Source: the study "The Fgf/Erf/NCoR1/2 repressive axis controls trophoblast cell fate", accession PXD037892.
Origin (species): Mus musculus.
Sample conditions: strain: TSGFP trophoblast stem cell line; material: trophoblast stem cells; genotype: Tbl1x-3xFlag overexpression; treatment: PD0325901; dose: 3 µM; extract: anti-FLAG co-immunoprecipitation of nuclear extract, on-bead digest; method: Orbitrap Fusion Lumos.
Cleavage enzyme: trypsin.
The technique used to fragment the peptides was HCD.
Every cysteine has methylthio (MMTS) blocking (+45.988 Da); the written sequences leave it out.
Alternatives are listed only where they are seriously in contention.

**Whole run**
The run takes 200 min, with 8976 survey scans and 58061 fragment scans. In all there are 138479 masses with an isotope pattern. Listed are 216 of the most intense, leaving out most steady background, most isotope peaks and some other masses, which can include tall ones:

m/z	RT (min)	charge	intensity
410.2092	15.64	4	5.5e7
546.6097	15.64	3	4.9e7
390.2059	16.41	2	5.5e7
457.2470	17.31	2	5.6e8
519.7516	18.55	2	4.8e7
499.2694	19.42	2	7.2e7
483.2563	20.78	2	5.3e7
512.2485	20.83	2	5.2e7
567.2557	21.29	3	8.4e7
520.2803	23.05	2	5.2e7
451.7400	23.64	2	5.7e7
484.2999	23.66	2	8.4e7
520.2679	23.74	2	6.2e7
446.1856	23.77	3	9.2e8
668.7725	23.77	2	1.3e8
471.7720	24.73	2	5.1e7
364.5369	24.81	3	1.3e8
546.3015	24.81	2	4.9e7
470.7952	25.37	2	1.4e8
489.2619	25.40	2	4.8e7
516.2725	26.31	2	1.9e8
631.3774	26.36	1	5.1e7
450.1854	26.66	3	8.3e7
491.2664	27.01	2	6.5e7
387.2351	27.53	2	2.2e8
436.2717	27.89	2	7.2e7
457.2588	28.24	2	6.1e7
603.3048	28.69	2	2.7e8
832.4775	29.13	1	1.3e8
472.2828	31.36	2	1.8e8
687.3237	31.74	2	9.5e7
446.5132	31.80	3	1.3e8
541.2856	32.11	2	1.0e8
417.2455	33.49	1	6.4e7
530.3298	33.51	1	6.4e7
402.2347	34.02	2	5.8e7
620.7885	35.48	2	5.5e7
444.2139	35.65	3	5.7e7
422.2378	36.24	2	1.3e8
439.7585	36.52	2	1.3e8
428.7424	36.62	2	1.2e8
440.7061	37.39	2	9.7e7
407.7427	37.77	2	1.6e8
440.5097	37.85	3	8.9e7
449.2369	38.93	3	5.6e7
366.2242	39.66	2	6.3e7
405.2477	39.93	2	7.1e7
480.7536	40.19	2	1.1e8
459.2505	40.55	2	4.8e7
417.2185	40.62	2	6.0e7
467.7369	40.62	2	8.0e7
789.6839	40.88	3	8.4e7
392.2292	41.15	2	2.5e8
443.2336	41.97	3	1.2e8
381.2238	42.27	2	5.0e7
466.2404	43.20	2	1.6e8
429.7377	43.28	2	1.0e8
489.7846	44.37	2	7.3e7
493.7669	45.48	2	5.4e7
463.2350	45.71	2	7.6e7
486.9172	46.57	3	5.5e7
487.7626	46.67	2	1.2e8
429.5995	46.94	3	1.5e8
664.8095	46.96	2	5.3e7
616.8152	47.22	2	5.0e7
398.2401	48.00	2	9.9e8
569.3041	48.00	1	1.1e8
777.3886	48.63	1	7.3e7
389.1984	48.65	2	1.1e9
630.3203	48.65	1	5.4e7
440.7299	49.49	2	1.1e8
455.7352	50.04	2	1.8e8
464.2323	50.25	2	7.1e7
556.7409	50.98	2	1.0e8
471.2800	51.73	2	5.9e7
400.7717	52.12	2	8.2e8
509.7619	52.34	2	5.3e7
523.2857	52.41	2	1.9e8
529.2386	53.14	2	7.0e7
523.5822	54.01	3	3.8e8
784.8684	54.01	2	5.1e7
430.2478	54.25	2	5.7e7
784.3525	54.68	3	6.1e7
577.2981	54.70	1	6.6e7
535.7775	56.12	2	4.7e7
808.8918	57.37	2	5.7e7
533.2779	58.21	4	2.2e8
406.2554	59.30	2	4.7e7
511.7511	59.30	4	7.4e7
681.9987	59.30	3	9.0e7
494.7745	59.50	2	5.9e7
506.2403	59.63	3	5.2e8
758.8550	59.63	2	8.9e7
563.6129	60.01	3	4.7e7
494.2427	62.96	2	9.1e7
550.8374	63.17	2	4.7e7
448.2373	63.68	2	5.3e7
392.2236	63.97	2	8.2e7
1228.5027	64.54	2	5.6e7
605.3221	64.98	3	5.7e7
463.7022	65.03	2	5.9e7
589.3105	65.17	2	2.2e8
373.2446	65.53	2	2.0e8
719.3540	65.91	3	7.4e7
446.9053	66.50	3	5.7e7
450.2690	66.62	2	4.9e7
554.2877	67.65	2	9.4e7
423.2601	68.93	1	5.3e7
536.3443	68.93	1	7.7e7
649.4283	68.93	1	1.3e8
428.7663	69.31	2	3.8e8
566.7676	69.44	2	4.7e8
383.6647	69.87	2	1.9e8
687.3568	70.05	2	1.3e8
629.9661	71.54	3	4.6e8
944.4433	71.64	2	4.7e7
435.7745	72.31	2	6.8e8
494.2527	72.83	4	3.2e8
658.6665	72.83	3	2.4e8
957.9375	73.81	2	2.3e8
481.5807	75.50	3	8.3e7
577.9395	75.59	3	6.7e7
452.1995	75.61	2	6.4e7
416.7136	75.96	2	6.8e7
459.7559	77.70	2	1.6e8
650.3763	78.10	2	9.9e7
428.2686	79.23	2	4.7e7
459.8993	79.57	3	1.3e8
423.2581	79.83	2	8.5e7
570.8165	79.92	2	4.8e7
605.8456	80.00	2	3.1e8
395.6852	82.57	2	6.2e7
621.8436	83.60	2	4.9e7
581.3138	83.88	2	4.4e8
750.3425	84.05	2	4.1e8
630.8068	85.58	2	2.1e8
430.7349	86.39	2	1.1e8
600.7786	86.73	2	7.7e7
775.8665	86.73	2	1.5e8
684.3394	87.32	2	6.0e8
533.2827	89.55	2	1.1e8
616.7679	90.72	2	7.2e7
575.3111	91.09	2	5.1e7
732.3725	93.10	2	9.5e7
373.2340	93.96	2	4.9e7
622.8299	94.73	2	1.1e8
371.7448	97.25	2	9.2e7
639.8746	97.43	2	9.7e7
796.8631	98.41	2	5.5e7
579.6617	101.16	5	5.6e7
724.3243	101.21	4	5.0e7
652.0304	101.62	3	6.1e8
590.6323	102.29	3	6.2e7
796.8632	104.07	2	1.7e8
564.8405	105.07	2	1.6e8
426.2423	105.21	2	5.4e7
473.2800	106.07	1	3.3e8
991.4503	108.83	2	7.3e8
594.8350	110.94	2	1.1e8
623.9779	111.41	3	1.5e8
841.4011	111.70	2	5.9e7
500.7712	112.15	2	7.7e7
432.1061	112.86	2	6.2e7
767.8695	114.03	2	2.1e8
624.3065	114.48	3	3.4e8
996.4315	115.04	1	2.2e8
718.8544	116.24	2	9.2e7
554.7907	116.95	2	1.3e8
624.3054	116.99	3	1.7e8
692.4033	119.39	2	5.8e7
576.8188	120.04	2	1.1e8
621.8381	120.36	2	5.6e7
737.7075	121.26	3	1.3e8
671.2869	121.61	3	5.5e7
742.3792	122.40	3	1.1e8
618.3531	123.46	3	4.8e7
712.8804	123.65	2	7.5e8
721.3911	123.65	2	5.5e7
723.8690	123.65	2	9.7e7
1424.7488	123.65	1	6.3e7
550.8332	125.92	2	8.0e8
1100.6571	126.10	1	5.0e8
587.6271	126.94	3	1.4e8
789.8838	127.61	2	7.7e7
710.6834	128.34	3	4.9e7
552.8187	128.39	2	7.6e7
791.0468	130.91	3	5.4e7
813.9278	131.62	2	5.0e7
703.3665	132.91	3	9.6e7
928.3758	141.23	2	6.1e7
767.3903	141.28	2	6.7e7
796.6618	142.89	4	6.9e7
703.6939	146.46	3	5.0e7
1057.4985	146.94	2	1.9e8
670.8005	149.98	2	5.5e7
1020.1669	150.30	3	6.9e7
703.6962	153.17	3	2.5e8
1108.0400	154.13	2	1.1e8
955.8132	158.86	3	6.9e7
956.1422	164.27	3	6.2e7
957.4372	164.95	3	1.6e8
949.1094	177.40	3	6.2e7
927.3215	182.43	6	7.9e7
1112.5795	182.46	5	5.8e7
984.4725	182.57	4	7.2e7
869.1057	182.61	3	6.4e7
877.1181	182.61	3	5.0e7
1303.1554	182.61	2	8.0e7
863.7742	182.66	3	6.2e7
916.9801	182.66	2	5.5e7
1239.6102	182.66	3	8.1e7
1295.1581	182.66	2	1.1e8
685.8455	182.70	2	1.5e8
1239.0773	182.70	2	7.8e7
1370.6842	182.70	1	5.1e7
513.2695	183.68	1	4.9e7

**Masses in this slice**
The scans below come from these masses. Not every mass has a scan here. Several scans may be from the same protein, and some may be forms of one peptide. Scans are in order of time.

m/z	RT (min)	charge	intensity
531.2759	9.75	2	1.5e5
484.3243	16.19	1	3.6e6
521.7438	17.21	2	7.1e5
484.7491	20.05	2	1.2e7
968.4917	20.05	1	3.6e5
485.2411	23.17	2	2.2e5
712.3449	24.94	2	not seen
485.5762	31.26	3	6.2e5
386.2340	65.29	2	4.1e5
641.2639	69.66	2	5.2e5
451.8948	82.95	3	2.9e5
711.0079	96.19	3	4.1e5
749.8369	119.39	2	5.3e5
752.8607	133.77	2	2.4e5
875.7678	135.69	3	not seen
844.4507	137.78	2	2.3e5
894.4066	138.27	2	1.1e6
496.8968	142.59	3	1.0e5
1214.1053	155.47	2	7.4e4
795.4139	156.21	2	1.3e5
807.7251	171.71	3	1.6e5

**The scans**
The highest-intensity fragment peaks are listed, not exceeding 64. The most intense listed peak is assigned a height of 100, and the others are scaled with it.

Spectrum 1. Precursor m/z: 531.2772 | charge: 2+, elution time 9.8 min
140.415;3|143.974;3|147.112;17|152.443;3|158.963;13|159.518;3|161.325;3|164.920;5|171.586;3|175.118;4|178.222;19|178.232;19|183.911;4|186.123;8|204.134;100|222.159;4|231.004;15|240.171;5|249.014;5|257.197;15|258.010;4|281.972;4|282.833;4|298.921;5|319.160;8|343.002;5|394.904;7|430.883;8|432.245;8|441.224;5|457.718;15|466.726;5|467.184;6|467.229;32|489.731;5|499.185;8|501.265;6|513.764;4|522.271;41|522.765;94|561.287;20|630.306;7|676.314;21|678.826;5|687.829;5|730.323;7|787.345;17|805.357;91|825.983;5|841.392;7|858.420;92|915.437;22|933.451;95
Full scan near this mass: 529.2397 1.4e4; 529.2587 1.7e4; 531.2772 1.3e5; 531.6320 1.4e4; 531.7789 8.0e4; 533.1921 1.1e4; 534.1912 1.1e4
Peptide matches:
- KKEDELDGK - 99%
Fragment assignments:
147.112: y1
204.134: y2
319.160: y3
432.245: y4
561.287: y5
676.314: y6
805.357: y7
933.451: y8
467.229: y8^2+
257.197: b2
501.265: b4
630.306: b5
858.420: b7
915.437: b8
186.123: y2-18
787.345: y7-18
240.171: b2-17
841.392: b7-17
522.271: prec-18^2+
522.765: prec-17^2+

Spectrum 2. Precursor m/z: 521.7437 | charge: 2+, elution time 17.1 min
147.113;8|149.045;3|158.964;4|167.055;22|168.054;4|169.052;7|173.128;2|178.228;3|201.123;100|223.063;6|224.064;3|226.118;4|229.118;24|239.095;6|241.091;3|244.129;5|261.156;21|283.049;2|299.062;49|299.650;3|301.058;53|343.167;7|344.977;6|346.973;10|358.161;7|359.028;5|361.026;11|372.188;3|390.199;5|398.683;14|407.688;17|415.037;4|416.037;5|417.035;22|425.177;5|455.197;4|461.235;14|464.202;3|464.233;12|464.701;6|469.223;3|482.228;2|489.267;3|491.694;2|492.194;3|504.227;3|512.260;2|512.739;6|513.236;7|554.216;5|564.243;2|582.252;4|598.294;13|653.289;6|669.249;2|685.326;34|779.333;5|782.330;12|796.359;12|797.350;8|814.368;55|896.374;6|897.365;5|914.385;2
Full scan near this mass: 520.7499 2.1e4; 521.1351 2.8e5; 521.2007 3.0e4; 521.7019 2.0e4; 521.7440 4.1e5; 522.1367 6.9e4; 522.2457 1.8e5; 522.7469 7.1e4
Peptide matches:
- DIESHAENK - 99%
Fragment assignments:
147.113: y1
261.156: y2
390.199: y3
461.235: y4
598.294: y5
299.650: y5^2+
685.326: y6
343.167: y6^2+
814.368: y7
407.688: y7^2+
464.233: y8^2+
229.118: b2
358.161: b3
582.252: b5
653.289: b6
782.330: b7
896.374: b8
244.129: y2-17
372.188: y3-18
796.359: y7-18
398.683: y7-18^2+
564.243: b5-18
201.123: a2
512.739: prec-18^2+
513.236: prec-17^2+
425.177: internal ESHA

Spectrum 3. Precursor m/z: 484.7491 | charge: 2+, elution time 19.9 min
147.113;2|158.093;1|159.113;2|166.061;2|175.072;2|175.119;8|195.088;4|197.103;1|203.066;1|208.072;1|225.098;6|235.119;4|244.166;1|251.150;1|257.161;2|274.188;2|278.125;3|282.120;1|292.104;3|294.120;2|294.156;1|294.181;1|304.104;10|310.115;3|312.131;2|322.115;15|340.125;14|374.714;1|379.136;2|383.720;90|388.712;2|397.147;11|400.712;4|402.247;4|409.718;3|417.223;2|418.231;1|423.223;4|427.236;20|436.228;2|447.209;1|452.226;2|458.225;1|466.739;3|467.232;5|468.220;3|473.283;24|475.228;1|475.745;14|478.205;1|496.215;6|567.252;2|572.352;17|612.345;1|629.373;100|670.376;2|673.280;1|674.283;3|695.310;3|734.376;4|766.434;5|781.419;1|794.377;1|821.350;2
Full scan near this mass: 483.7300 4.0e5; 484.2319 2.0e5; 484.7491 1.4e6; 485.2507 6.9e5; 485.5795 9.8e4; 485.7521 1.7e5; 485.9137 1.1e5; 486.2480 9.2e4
Peptide matches:
- DSHGVAQVR - 99%
Fragment assignments:
175.119: y1
274.188: y2
402.247: y3
473.283: y4
572.352: y5
629.373: y6
766.434: y7
383.720: y7^2+
427.236: y8^2+
203.066: b2
340.125: b3
397.147: b4
496.215: b5
567.252: b6
695.310: b7
794.377: b8
158.093: y1-17
257.161: y2-17
612.345: y6-17
418.231: y8-18^2+
322.115: b3-18
379.136: b4-18
478.205: b5-18
175.072: a2
312.131: a3
468.220: a5
475.745: prec-18^2+
195.088: internal HG
197.103: internal SH-28
225.098: internal SH
282.120: internal SHG
294.156: internal HGV

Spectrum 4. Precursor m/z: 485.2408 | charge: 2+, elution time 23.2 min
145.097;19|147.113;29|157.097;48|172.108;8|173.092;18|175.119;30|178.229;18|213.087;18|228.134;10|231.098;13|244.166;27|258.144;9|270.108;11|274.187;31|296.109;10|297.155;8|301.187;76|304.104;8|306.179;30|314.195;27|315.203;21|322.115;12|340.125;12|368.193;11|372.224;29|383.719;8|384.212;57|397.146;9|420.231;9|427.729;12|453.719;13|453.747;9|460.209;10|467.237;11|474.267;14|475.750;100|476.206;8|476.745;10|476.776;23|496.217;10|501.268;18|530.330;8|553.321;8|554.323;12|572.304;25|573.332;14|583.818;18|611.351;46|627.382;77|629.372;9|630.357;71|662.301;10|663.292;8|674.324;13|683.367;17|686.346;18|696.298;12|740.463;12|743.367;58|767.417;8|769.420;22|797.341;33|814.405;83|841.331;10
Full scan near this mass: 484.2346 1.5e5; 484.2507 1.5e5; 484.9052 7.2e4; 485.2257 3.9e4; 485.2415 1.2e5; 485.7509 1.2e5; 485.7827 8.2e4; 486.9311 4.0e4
Compared with scan 3, this peptide measures about 0.98 Da heavier. Recurring here: scan 3's b3, b4, b5, y1 and y2. Moved by the same mass: scan 3's b7 to 696.298, y4 to 474.267, y5 to 573.332, y6 to 630.357, y7 to 767.417.
Peptide matches:
- DSHGVAQ[+0.9840]VR - 98%
Fragment assignments:
175.119: y1
274.187: y2
474.267: y4
573.332: y5
630.357: y6
767.417: y7
384.212: y7^2+
427.729: y8^2+
340.125: b3
397.146: b4
496.217: b5
696.298: b7
322.115: b3-18
228.134: internal GVA

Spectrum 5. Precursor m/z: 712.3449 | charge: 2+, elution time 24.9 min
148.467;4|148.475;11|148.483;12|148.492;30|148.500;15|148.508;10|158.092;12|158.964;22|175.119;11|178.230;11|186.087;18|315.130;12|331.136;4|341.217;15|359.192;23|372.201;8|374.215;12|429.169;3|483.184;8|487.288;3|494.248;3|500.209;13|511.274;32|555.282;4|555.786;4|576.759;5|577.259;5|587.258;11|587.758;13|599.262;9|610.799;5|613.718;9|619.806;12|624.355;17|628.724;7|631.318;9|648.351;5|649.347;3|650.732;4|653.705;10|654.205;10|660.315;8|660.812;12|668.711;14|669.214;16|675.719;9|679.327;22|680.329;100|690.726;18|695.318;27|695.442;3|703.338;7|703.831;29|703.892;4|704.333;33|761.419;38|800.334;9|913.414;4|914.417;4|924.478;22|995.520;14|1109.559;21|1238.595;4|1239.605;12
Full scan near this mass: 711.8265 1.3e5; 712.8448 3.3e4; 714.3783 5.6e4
Peptide matches:
- NAENAYHIHQAR - 99%
Fragment assignments:
175.119: y1
374.215: y3
511.274: y4
624.355: y5
761.419: y6
924.478: y7
995.520: y8
1109.559: y9
555.282: y9^2+
1238.595: y10
619.806: y10^2+
186.087: b2
315.130: b3
429.169: b4
500.209: b5
800.334: b7
913.414: b8
494.248: y4-17
610.799: y10-18^2+
483.184: b5-17
158.092: a2
703.338: prec-18^2+
703.831: prec-17^2+
555.786: y9^2+ 13C
704.333: prec-17^2+ 13C
914.417: b8 13C

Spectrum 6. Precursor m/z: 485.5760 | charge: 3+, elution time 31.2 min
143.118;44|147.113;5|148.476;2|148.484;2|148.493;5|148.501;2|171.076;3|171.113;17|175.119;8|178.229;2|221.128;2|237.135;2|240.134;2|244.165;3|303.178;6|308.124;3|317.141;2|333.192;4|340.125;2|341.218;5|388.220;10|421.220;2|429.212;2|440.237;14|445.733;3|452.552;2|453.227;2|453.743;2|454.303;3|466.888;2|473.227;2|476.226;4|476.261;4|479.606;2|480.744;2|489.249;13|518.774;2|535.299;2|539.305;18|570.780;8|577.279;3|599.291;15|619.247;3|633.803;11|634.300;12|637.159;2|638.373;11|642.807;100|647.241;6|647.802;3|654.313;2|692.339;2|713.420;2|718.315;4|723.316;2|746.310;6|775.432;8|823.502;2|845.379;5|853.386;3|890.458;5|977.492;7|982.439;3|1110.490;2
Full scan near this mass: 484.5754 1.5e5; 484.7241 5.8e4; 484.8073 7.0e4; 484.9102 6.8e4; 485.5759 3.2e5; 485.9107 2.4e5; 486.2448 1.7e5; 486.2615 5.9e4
Peptide matches:
- AVSGYSDHVVHQR - 99%
Fragment assignments:
175.119: y1
303.178: y2
440.237: y3
539.305: y4
638.373: y5
775.432: y6
388.220: y6^2+
890.458: y7
445.733: y7^2+
977.492: y8
489.249: y8^2+
570.780: y9^2+
599.291: y10^2+
642.807: y11^2+
692.339: y12^2+
171.113: b2
633.803: y11-18^2+
634.300: y11-17^2+
240.134: b3-18
143.118: a2
237.135: internal HV
308.124: internal SGY
340.125: internal SDH

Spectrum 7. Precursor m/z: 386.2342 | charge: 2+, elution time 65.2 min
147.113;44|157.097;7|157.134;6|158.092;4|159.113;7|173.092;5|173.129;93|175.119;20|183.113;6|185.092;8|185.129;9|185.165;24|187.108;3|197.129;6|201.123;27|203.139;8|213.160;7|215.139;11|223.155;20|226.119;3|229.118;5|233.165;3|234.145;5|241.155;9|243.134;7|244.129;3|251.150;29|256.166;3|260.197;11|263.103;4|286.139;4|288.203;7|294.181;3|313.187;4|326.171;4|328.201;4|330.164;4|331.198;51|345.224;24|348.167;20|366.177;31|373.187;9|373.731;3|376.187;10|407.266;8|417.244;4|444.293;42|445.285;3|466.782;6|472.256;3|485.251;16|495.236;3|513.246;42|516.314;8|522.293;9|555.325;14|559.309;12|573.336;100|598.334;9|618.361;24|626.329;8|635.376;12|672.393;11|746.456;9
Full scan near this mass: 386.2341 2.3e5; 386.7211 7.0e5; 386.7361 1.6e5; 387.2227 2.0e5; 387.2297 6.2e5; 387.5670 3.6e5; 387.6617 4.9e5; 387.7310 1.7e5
Peptide matches:
- VLDIPSK - 90%
Fragment assignments:
147.113: y1
234.145: y2
331.198: y3
559.309: y5
672.393: y6
213.160: b2
313.187: y3-18
185.165: a2

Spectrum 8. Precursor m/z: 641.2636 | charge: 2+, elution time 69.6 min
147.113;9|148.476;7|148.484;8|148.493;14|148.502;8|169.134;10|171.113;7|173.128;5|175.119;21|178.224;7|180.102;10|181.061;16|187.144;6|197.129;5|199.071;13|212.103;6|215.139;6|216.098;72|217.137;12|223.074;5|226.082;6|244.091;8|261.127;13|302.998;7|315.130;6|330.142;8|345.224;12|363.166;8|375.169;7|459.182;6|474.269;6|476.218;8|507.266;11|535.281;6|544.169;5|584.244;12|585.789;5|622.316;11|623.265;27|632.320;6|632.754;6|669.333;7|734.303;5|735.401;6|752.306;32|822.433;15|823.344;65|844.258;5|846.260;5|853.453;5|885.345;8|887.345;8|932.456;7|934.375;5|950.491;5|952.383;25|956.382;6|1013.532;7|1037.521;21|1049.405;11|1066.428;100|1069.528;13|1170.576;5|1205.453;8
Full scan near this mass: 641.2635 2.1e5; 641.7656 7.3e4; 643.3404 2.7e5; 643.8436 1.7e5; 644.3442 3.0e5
Peptide matches:
- SQNEAECEGLR - 99%
Fragment assignments:
175.119: y1
345.224: y3
474.269: y4
623.265: y5
752.306: y6
823.344: y7
952.383: y8
1066.428: y9
216.098: b2
330.142: b3
459.182: b4
934.375: y8-18
1049.405: y9-17
199.071: b2-17
632.754: prec-17^2+
171.113: internal GL
226.082: internal NE-18
244.091: internal NE
315.130: internal NEA

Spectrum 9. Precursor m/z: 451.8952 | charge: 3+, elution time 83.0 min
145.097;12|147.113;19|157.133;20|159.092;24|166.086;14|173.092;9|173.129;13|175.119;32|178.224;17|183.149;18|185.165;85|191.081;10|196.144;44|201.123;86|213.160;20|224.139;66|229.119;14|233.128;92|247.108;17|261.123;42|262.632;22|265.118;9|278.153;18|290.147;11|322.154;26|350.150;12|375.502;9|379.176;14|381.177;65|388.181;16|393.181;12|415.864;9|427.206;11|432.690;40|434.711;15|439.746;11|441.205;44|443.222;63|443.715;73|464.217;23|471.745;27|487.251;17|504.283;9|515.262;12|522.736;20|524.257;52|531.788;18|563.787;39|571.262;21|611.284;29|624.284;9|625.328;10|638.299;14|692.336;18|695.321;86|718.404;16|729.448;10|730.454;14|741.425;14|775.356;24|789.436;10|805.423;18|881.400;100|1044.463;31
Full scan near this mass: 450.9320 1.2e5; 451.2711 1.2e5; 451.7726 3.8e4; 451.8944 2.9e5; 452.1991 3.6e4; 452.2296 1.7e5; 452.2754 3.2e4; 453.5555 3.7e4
Peptide matches:
- VLPYWGNPHDR - 99%
Fragment assignments:
175.119: y1
290.147: y2
427.206: y3
524.257: y4
262.632: y4^2+
638.299: y5
695.321: y6
881.400: y7
441.205: y7^2+
1044.463: y8
522.736: y8^2+
571.262: y9^2+
381.177: y9^3+
213.160: b2
432.690: y7-17^2+
185.165: a2
159.092: imm(W)

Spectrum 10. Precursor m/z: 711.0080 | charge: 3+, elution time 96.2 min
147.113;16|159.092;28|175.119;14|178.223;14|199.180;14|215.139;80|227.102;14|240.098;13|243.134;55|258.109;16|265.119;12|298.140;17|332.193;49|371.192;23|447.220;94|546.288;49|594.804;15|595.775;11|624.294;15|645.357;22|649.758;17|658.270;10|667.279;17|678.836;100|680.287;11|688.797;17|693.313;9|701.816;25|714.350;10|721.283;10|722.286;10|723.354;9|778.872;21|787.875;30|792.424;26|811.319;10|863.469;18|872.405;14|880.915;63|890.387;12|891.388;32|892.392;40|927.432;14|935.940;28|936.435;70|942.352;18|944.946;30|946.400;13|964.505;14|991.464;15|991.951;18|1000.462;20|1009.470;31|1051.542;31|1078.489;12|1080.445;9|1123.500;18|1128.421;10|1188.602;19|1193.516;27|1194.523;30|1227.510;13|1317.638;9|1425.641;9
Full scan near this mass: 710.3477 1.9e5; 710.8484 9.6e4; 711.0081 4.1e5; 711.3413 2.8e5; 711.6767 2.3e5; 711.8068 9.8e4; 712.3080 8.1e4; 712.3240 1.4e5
Peptide matches:
- IEQWEQEHSTAFVVN[+0.9840]GQK - 99%
Fragment assignments:
147.113: y1
332.193: y3
447.220: y4
546.288: y5
645.357: y6
792.424: y7
863.469: y8
964.505: y9
1051.542: y10
1188.602: y11
594.804: y11^2+
1317.638: y12
723.354: y13^2+
787.875: y14^2+
880.915: y15^2+
944.946: y16^2+
1009.470: y17^2+
243.134: b2
371.192: b3
714.350: y13-18^2+
778.872: y14-18^2+
872.405: y15-17^2+
935.940: y16-18^2+
936.435: y16-17^2+
1000.462: y17-18^2+
215.139: a2
240.098: internal EQ-18
258.109: internal EQ
159.092: imm(W)

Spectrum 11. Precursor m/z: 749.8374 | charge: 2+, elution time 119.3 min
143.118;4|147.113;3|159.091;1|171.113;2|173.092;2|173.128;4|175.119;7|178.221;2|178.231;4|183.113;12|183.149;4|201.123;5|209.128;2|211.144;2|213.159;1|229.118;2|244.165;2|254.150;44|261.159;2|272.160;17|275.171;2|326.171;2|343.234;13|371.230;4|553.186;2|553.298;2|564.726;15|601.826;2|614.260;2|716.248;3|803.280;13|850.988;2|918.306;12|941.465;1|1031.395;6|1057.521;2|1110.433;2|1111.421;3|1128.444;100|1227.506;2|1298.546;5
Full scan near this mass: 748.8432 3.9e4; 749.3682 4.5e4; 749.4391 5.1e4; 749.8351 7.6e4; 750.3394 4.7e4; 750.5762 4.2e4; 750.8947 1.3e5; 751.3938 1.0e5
Peptide matches:
- VTAVPLDSYCNDR - 99%
Fragment assignments:
175.119: y1
553.186: y4
716.248: y5
803.280: y6
918.306: y7
1031.395: y8
1128.444: y9
564.726: y9^2+
1227.506: y10
614.260: y10^2+
1298.546: y11
201.123: b2
272.160: b3
371.230: b4
1110.433: y9-18
1111.421: y9-17
183.113: b2-18
254.150: b3-18
173.128: a2
244.165: a3
343.234: a4
143.118: internal AV-28
171.113: internal AV
173.092: internal TA
183.149: internal PL-28
211.144: internal PL
229.118: internal LD
326.171: internal PLD

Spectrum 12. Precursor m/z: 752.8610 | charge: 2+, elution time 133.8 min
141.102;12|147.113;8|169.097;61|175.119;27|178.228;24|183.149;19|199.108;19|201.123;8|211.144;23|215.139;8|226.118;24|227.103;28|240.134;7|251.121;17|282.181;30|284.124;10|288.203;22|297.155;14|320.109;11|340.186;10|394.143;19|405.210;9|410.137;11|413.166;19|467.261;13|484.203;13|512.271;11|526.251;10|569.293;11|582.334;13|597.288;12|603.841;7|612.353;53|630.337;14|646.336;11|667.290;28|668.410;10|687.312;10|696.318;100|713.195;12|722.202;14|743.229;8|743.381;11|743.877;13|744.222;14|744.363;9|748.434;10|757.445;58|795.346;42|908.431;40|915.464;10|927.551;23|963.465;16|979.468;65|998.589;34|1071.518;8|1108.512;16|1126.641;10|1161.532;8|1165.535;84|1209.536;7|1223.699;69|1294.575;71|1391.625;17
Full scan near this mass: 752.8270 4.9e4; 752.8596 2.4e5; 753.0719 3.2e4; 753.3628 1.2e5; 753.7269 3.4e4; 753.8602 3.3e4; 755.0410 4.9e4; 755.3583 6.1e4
Peptide matches:
- LPEGEALQCLTER - 99%
Fragment assignments:
175.119: y1
405.210: y3
667.290: y5
795.346: y6
908.431: y7
979.468: y8
1108.512: y9
1165.535: y10
1294.575: y11
1391.625: y12
696.318: y12^2+
211.144: b2
340.186: b3
526.251: b5
597.288: b6
687.312: y12-18^2+
183.149: a2
569.293: a6
199.108: internal PE-28
215.139: internal LT
227.103: internal PE
284.124: internal PEG
413.166: internal PEGE
484.203: internal PEGEA

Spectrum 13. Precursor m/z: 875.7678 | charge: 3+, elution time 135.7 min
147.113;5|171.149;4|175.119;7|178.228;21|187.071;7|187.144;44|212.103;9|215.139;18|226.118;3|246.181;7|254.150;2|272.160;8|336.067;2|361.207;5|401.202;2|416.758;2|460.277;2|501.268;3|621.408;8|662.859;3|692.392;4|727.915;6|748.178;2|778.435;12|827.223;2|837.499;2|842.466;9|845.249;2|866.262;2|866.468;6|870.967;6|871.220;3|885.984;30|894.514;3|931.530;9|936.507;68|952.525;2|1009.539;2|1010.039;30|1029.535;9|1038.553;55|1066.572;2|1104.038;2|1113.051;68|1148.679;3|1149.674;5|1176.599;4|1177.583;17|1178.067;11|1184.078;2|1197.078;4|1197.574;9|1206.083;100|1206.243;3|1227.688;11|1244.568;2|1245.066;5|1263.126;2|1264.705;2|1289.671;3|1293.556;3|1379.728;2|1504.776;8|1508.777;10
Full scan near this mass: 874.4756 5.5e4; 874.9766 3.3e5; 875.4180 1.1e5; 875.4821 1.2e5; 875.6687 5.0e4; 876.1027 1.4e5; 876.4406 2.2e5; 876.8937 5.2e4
Peptide matches:
- TLGECGFTSQTARPQAPATVGLAFR - 99%
Fragment assignments:
175.119: y1
931.530: y9
1227.688: y12
692.392: y13^2+
727.915: y14^2+
778.435: y15^2+
842.466: y16^2+
885.984: y17^2+
936.507: y18^2+
1010.039: y19^2+
1038.553: y20^2+
1113.051: y21^2+
1206.083: y23^2+
215.139: b2
272.160: b3
401.202: b4
1104.038: y21-18^2+
1197.078: y23-18^2+
1197.574: y23-17^2+
254.150: b3-18
187.144: a2
187.071: internal GE
226.118: internal PQ
336.067: internal GEC

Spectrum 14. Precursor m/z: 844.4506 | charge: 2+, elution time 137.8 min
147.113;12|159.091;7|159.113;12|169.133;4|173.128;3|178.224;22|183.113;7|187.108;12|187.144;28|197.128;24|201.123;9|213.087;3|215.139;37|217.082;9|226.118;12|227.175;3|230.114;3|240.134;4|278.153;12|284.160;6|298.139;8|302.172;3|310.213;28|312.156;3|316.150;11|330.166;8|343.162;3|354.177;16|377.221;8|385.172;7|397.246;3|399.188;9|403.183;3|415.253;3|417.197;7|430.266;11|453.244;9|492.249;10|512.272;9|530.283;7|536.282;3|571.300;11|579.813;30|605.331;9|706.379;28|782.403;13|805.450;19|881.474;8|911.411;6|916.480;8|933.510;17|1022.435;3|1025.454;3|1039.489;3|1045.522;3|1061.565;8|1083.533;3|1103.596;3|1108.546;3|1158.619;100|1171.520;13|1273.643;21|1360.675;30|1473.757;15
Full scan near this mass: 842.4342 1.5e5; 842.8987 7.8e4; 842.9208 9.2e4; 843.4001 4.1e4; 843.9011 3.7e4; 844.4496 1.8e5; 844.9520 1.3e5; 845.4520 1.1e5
Peptide matches:
- LTLSDPQQVTLDVMK - 99%
Fragment assignments:
147.113: y1
278.153: y2
377.221: y3
492.249: y4
605.331: y5
706.379: y6
805.450: y7
933.510: y8
1061.565: y9
1158.619: y10
579.813: y10^2+
1273.643: y11
1360.675: y12
1473.757: y13
215.139: b2
415.253: b4
530.283: b5
916.480: y8-17
571.300: y10-17^2+
197.128: b2-18
310.213: b3-18
397.246: b4-18
512.272: b5-18
187.144: a2
173.128: internal LS-28
183.113: internal LS-18
201.123: internal LS
213.087: internal DP
226.118: internal PQ
284.160: internal TLS-18
298.139: internal LSD-18
302.172: internal TLS
312.156: internal TLD-18
316.150: internal LSD
330.166: internal TLD
354.177: internal PQQ
417.197: internal TLSD
453.244: internal PQQV

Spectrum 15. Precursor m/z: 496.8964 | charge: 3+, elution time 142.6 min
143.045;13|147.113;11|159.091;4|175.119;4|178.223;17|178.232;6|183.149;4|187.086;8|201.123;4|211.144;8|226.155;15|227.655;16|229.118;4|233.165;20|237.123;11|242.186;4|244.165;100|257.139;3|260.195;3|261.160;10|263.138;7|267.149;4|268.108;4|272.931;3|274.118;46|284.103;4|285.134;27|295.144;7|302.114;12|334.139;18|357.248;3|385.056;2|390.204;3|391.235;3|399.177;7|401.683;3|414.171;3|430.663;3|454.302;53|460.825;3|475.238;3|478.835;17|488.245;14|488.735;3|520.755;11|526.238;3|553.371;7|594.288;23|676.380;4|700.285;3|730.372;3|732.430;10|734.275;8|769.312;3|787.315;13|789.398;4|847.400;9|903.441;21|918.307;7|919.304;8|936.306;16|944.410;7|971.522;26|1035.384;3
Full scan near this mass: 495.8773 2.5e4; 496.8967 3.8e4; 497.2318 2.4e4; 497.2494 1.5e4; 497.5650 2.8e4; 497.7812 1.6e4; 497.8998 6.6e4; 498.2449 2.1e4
Peptide matches:
- DWFHNSCVPLPK - 99%
Fragment assignments:
147.113: y1
244.165: y2
357.248: y3
454.302: y4
227.655: y4^2+
553.371: y5
789.398: y7
903.441: y8
520.755: y9^2+
594.288: y10^2+
302.114: b2
700.285: b5
787.315: b6
936.306: b7
1035.384: b8
226.155: y2-18
284.103: b2-18
918.307: b7-18
274.118: a2
183.149: internal PL-28
211.144: internal PL
257.139: internal FH-28
285.134: internal FH
399.177: internal FHN
159.091: imm(W)
919.304: b7-18 13C

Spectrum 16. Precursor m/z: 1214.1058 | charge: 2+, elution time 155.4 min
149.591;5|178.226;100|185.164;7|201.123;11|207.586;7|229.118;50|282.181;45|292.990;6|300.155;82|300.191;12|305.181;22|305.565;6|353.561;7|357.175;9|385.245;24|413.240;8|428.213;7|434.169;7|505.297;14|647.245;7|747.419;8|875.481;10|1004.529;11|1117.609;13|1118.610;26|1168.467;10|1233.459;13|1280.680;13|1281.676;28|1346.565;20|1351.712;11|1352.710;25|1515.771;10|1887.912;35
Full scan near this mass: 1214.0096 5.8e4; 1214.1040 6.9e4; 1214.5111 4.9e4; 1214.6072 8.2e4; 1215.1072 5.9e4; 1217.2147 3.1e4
Peptide matches:
- VEAIQSGNNYAYLEQLESLSAK - 99%
Fragment assignments:
305.181: y3
505.297: y5
747.419: y7
875.481: y8
1004.529: y9
1117.609: y10
1280.680: y11
1351.712: y12
229.118: b2
300.155: b3
413.240: b4
201.123: a2
385.245: a4

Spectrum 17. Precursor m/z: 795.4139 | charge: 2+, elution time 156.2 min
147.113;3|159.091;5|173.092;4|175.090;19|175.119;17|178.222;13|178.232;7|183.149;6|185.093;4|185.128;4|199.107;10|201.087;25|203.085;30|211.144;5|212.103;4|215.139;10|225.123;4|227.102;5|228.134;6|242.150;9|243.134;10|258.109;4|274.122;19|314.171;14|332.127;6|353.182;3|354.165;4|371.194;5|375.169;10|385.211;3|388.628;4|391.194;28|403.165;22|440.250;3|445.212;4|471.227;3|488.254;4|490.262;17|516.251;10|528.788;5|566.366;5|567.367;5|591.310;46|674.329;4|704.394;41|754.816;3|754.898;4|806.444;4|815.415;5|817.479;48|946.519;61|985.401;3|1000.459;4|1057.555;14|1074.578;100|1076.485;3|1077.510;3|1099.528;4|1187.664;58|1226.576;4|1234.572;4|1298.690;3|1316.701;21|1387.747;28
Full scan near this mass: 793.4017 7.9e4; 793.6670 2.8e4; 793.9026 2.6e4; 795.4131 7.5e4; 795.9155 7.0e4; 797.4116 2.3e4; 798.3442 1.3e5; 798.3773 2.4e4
Peptide matches:
- AMAELQELLTVSER - 99%
Fragment assignments:
175.119: y1
391.194: y3
490.262: y4
591.310: y5
704.394: y6
817.479: y7
946.519: y8
1074.578: y9
1187.664: y10
1316.701: y11
1387.747: y12
203.085: b2
274.122: b3
403.165: b4
516.251: b5
1057.555: y9-17
528.788: y9-18^2+
1298.690: y11-18
175.090: a2
375.169: a4
488.254: a5
173.092: internal AE-28
201.087: internal AE
215.139: internal LT
225.123: internal EL-18
242.150: internal LQ
243.134: internal EL
258.109: internal QE
314.171: internal AEL
332.127: internal MAE
353.182: internal ELQ-18
371.194: internal ELQ
445.212: internal MAEL

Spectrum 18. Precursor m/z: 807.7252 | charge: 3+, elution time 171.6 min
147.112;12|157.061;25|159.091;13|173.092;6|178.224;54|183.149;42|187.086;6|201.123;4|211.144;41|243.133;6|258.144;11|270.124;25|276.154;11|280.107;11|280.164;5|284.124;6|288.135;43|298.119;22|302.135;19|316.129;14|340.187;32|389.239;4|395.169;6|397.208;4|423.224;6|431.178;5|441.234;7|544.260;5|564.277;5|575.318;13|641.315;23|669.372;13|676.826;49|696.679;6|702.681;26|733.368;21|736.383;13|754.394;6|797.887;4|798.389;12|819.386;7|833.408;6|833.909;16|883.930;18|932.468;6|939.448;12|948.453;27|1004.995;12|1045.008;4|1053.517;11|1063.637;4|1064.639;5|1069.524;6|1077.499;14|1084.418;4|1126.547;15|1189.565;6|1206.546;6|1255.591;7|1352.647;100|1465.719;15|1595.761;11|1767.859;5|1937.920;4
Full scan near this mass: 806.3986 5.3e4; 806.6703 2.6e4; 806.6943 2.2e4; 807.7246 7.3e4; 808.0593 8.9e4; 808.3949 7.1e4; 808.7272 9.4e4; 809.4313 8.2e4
Peptide matches:
- EWPLETAELPEGHLEDWLEK - 99%
Fragment assignments:
147.112: y1
276.154: y2
389.239: y3
575.318: y4
819.386: y6
932.468: y7
1126.547: y9
1255.591: y10
676.826: y11^2+
1465.719: y12
733.368: y12^2+
797.887: y13^2+
833.408: y14^2+
883.930: y15^2+
948.453: y16^2+
1004.995: y17^2+
1053.517: y18^2+
702.681: y18^3+
316.129: b2
1069.524: b9
258.144: y2-18
939.448: y16-18^2+
1045.008: y18-17^2+
298.119: b2-18
395.169: b3-18
288.135: a2
173.092: internal TA
183.149: internal PL-28
211.144: internal PL
243.133: internal LE
284.124: internal PEG
302.135: internal ETA
340.187: internal PLE
397.208: internal LPEG
431.178: internal ETAE
441.234: internal PLET
641.315: internal PLETAE
159.091: imm(W)

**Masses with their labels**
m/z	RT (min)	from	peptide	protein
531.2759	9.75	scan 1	KKEDELDGK	Ino80
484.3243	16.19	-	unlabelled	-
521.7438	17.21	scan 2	DIESHAENK	Ino80
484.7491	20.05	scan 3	DSHGVAQVR	Rps13
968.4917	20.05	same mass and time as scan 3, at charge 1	DSHGVAQVR	Rps13
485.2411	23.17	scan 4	DSHGVAQ[+0.9840]VR	Rps13
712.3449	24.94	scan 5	NAENAYHIHQAR	Ino80
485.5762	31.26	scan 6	AVSGYSDHVVHQR	Ino80
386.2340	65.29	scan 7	VLDIPSK	Kdm5a
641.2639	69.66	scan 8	SQNEAECEGLR	Prc1
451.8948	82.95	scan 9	VLPYWGNPHDR	Ino80
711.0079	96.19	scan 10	IEQWEQEHSTAFVVN[+0.9840]GQK	Prc1
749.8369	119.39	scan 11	VTAVPLDSYCNDR	Ino80
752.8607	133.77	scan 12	LPEGEALQCLTER	Kdm5a (or a close relative)
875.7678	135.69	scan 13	TLGECGFTSQTARPQAPATVGLAFR	Elob
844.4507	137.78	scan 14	LTLSDPQQVTLDVMK	Kdm5a
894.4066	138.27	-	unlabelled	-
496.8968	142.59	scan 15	DWFHNSCVPLPK	Kdm5a
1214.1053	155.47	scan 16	VEAIQSGNNYAYLEQLESLSAK	Kdm5a
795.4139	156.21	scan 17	AMAELQELLTVSER	Kdm5a
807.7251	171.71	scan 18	EWPLETAELPEGHLEDWLEK	Zmat5

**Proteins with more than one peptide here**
- Scans 1, 2, 5, 6, 9 and 11: 6 peptides of Chromatin-remodeling ATPase INO80 (Ino80, Q6ZPV2). These scans cover residues 456-467, 597-607, 718-726, 982-994, 1020-1032 and 1312-1320 of its 1559 residues.
- Scans 7, 12, 14, 15, 16 and 17: 6 peptides of Lysine-specific demethylase 5A (Kdm5a, Q3UXZ9). These scans cover residues 909-923, 941-954, 1008-1029, 1182-1193, 1240-1252 and 1588-1594 of its 1690 residues. 1 of the peptides could also come from a close relative.
- Scans 8 and 10: 2 peptides of Protein regulator of cytokinesis 1 (Prc1, Q99K43). These scans cover residues 230-240 and 410-427 of its 603 residues.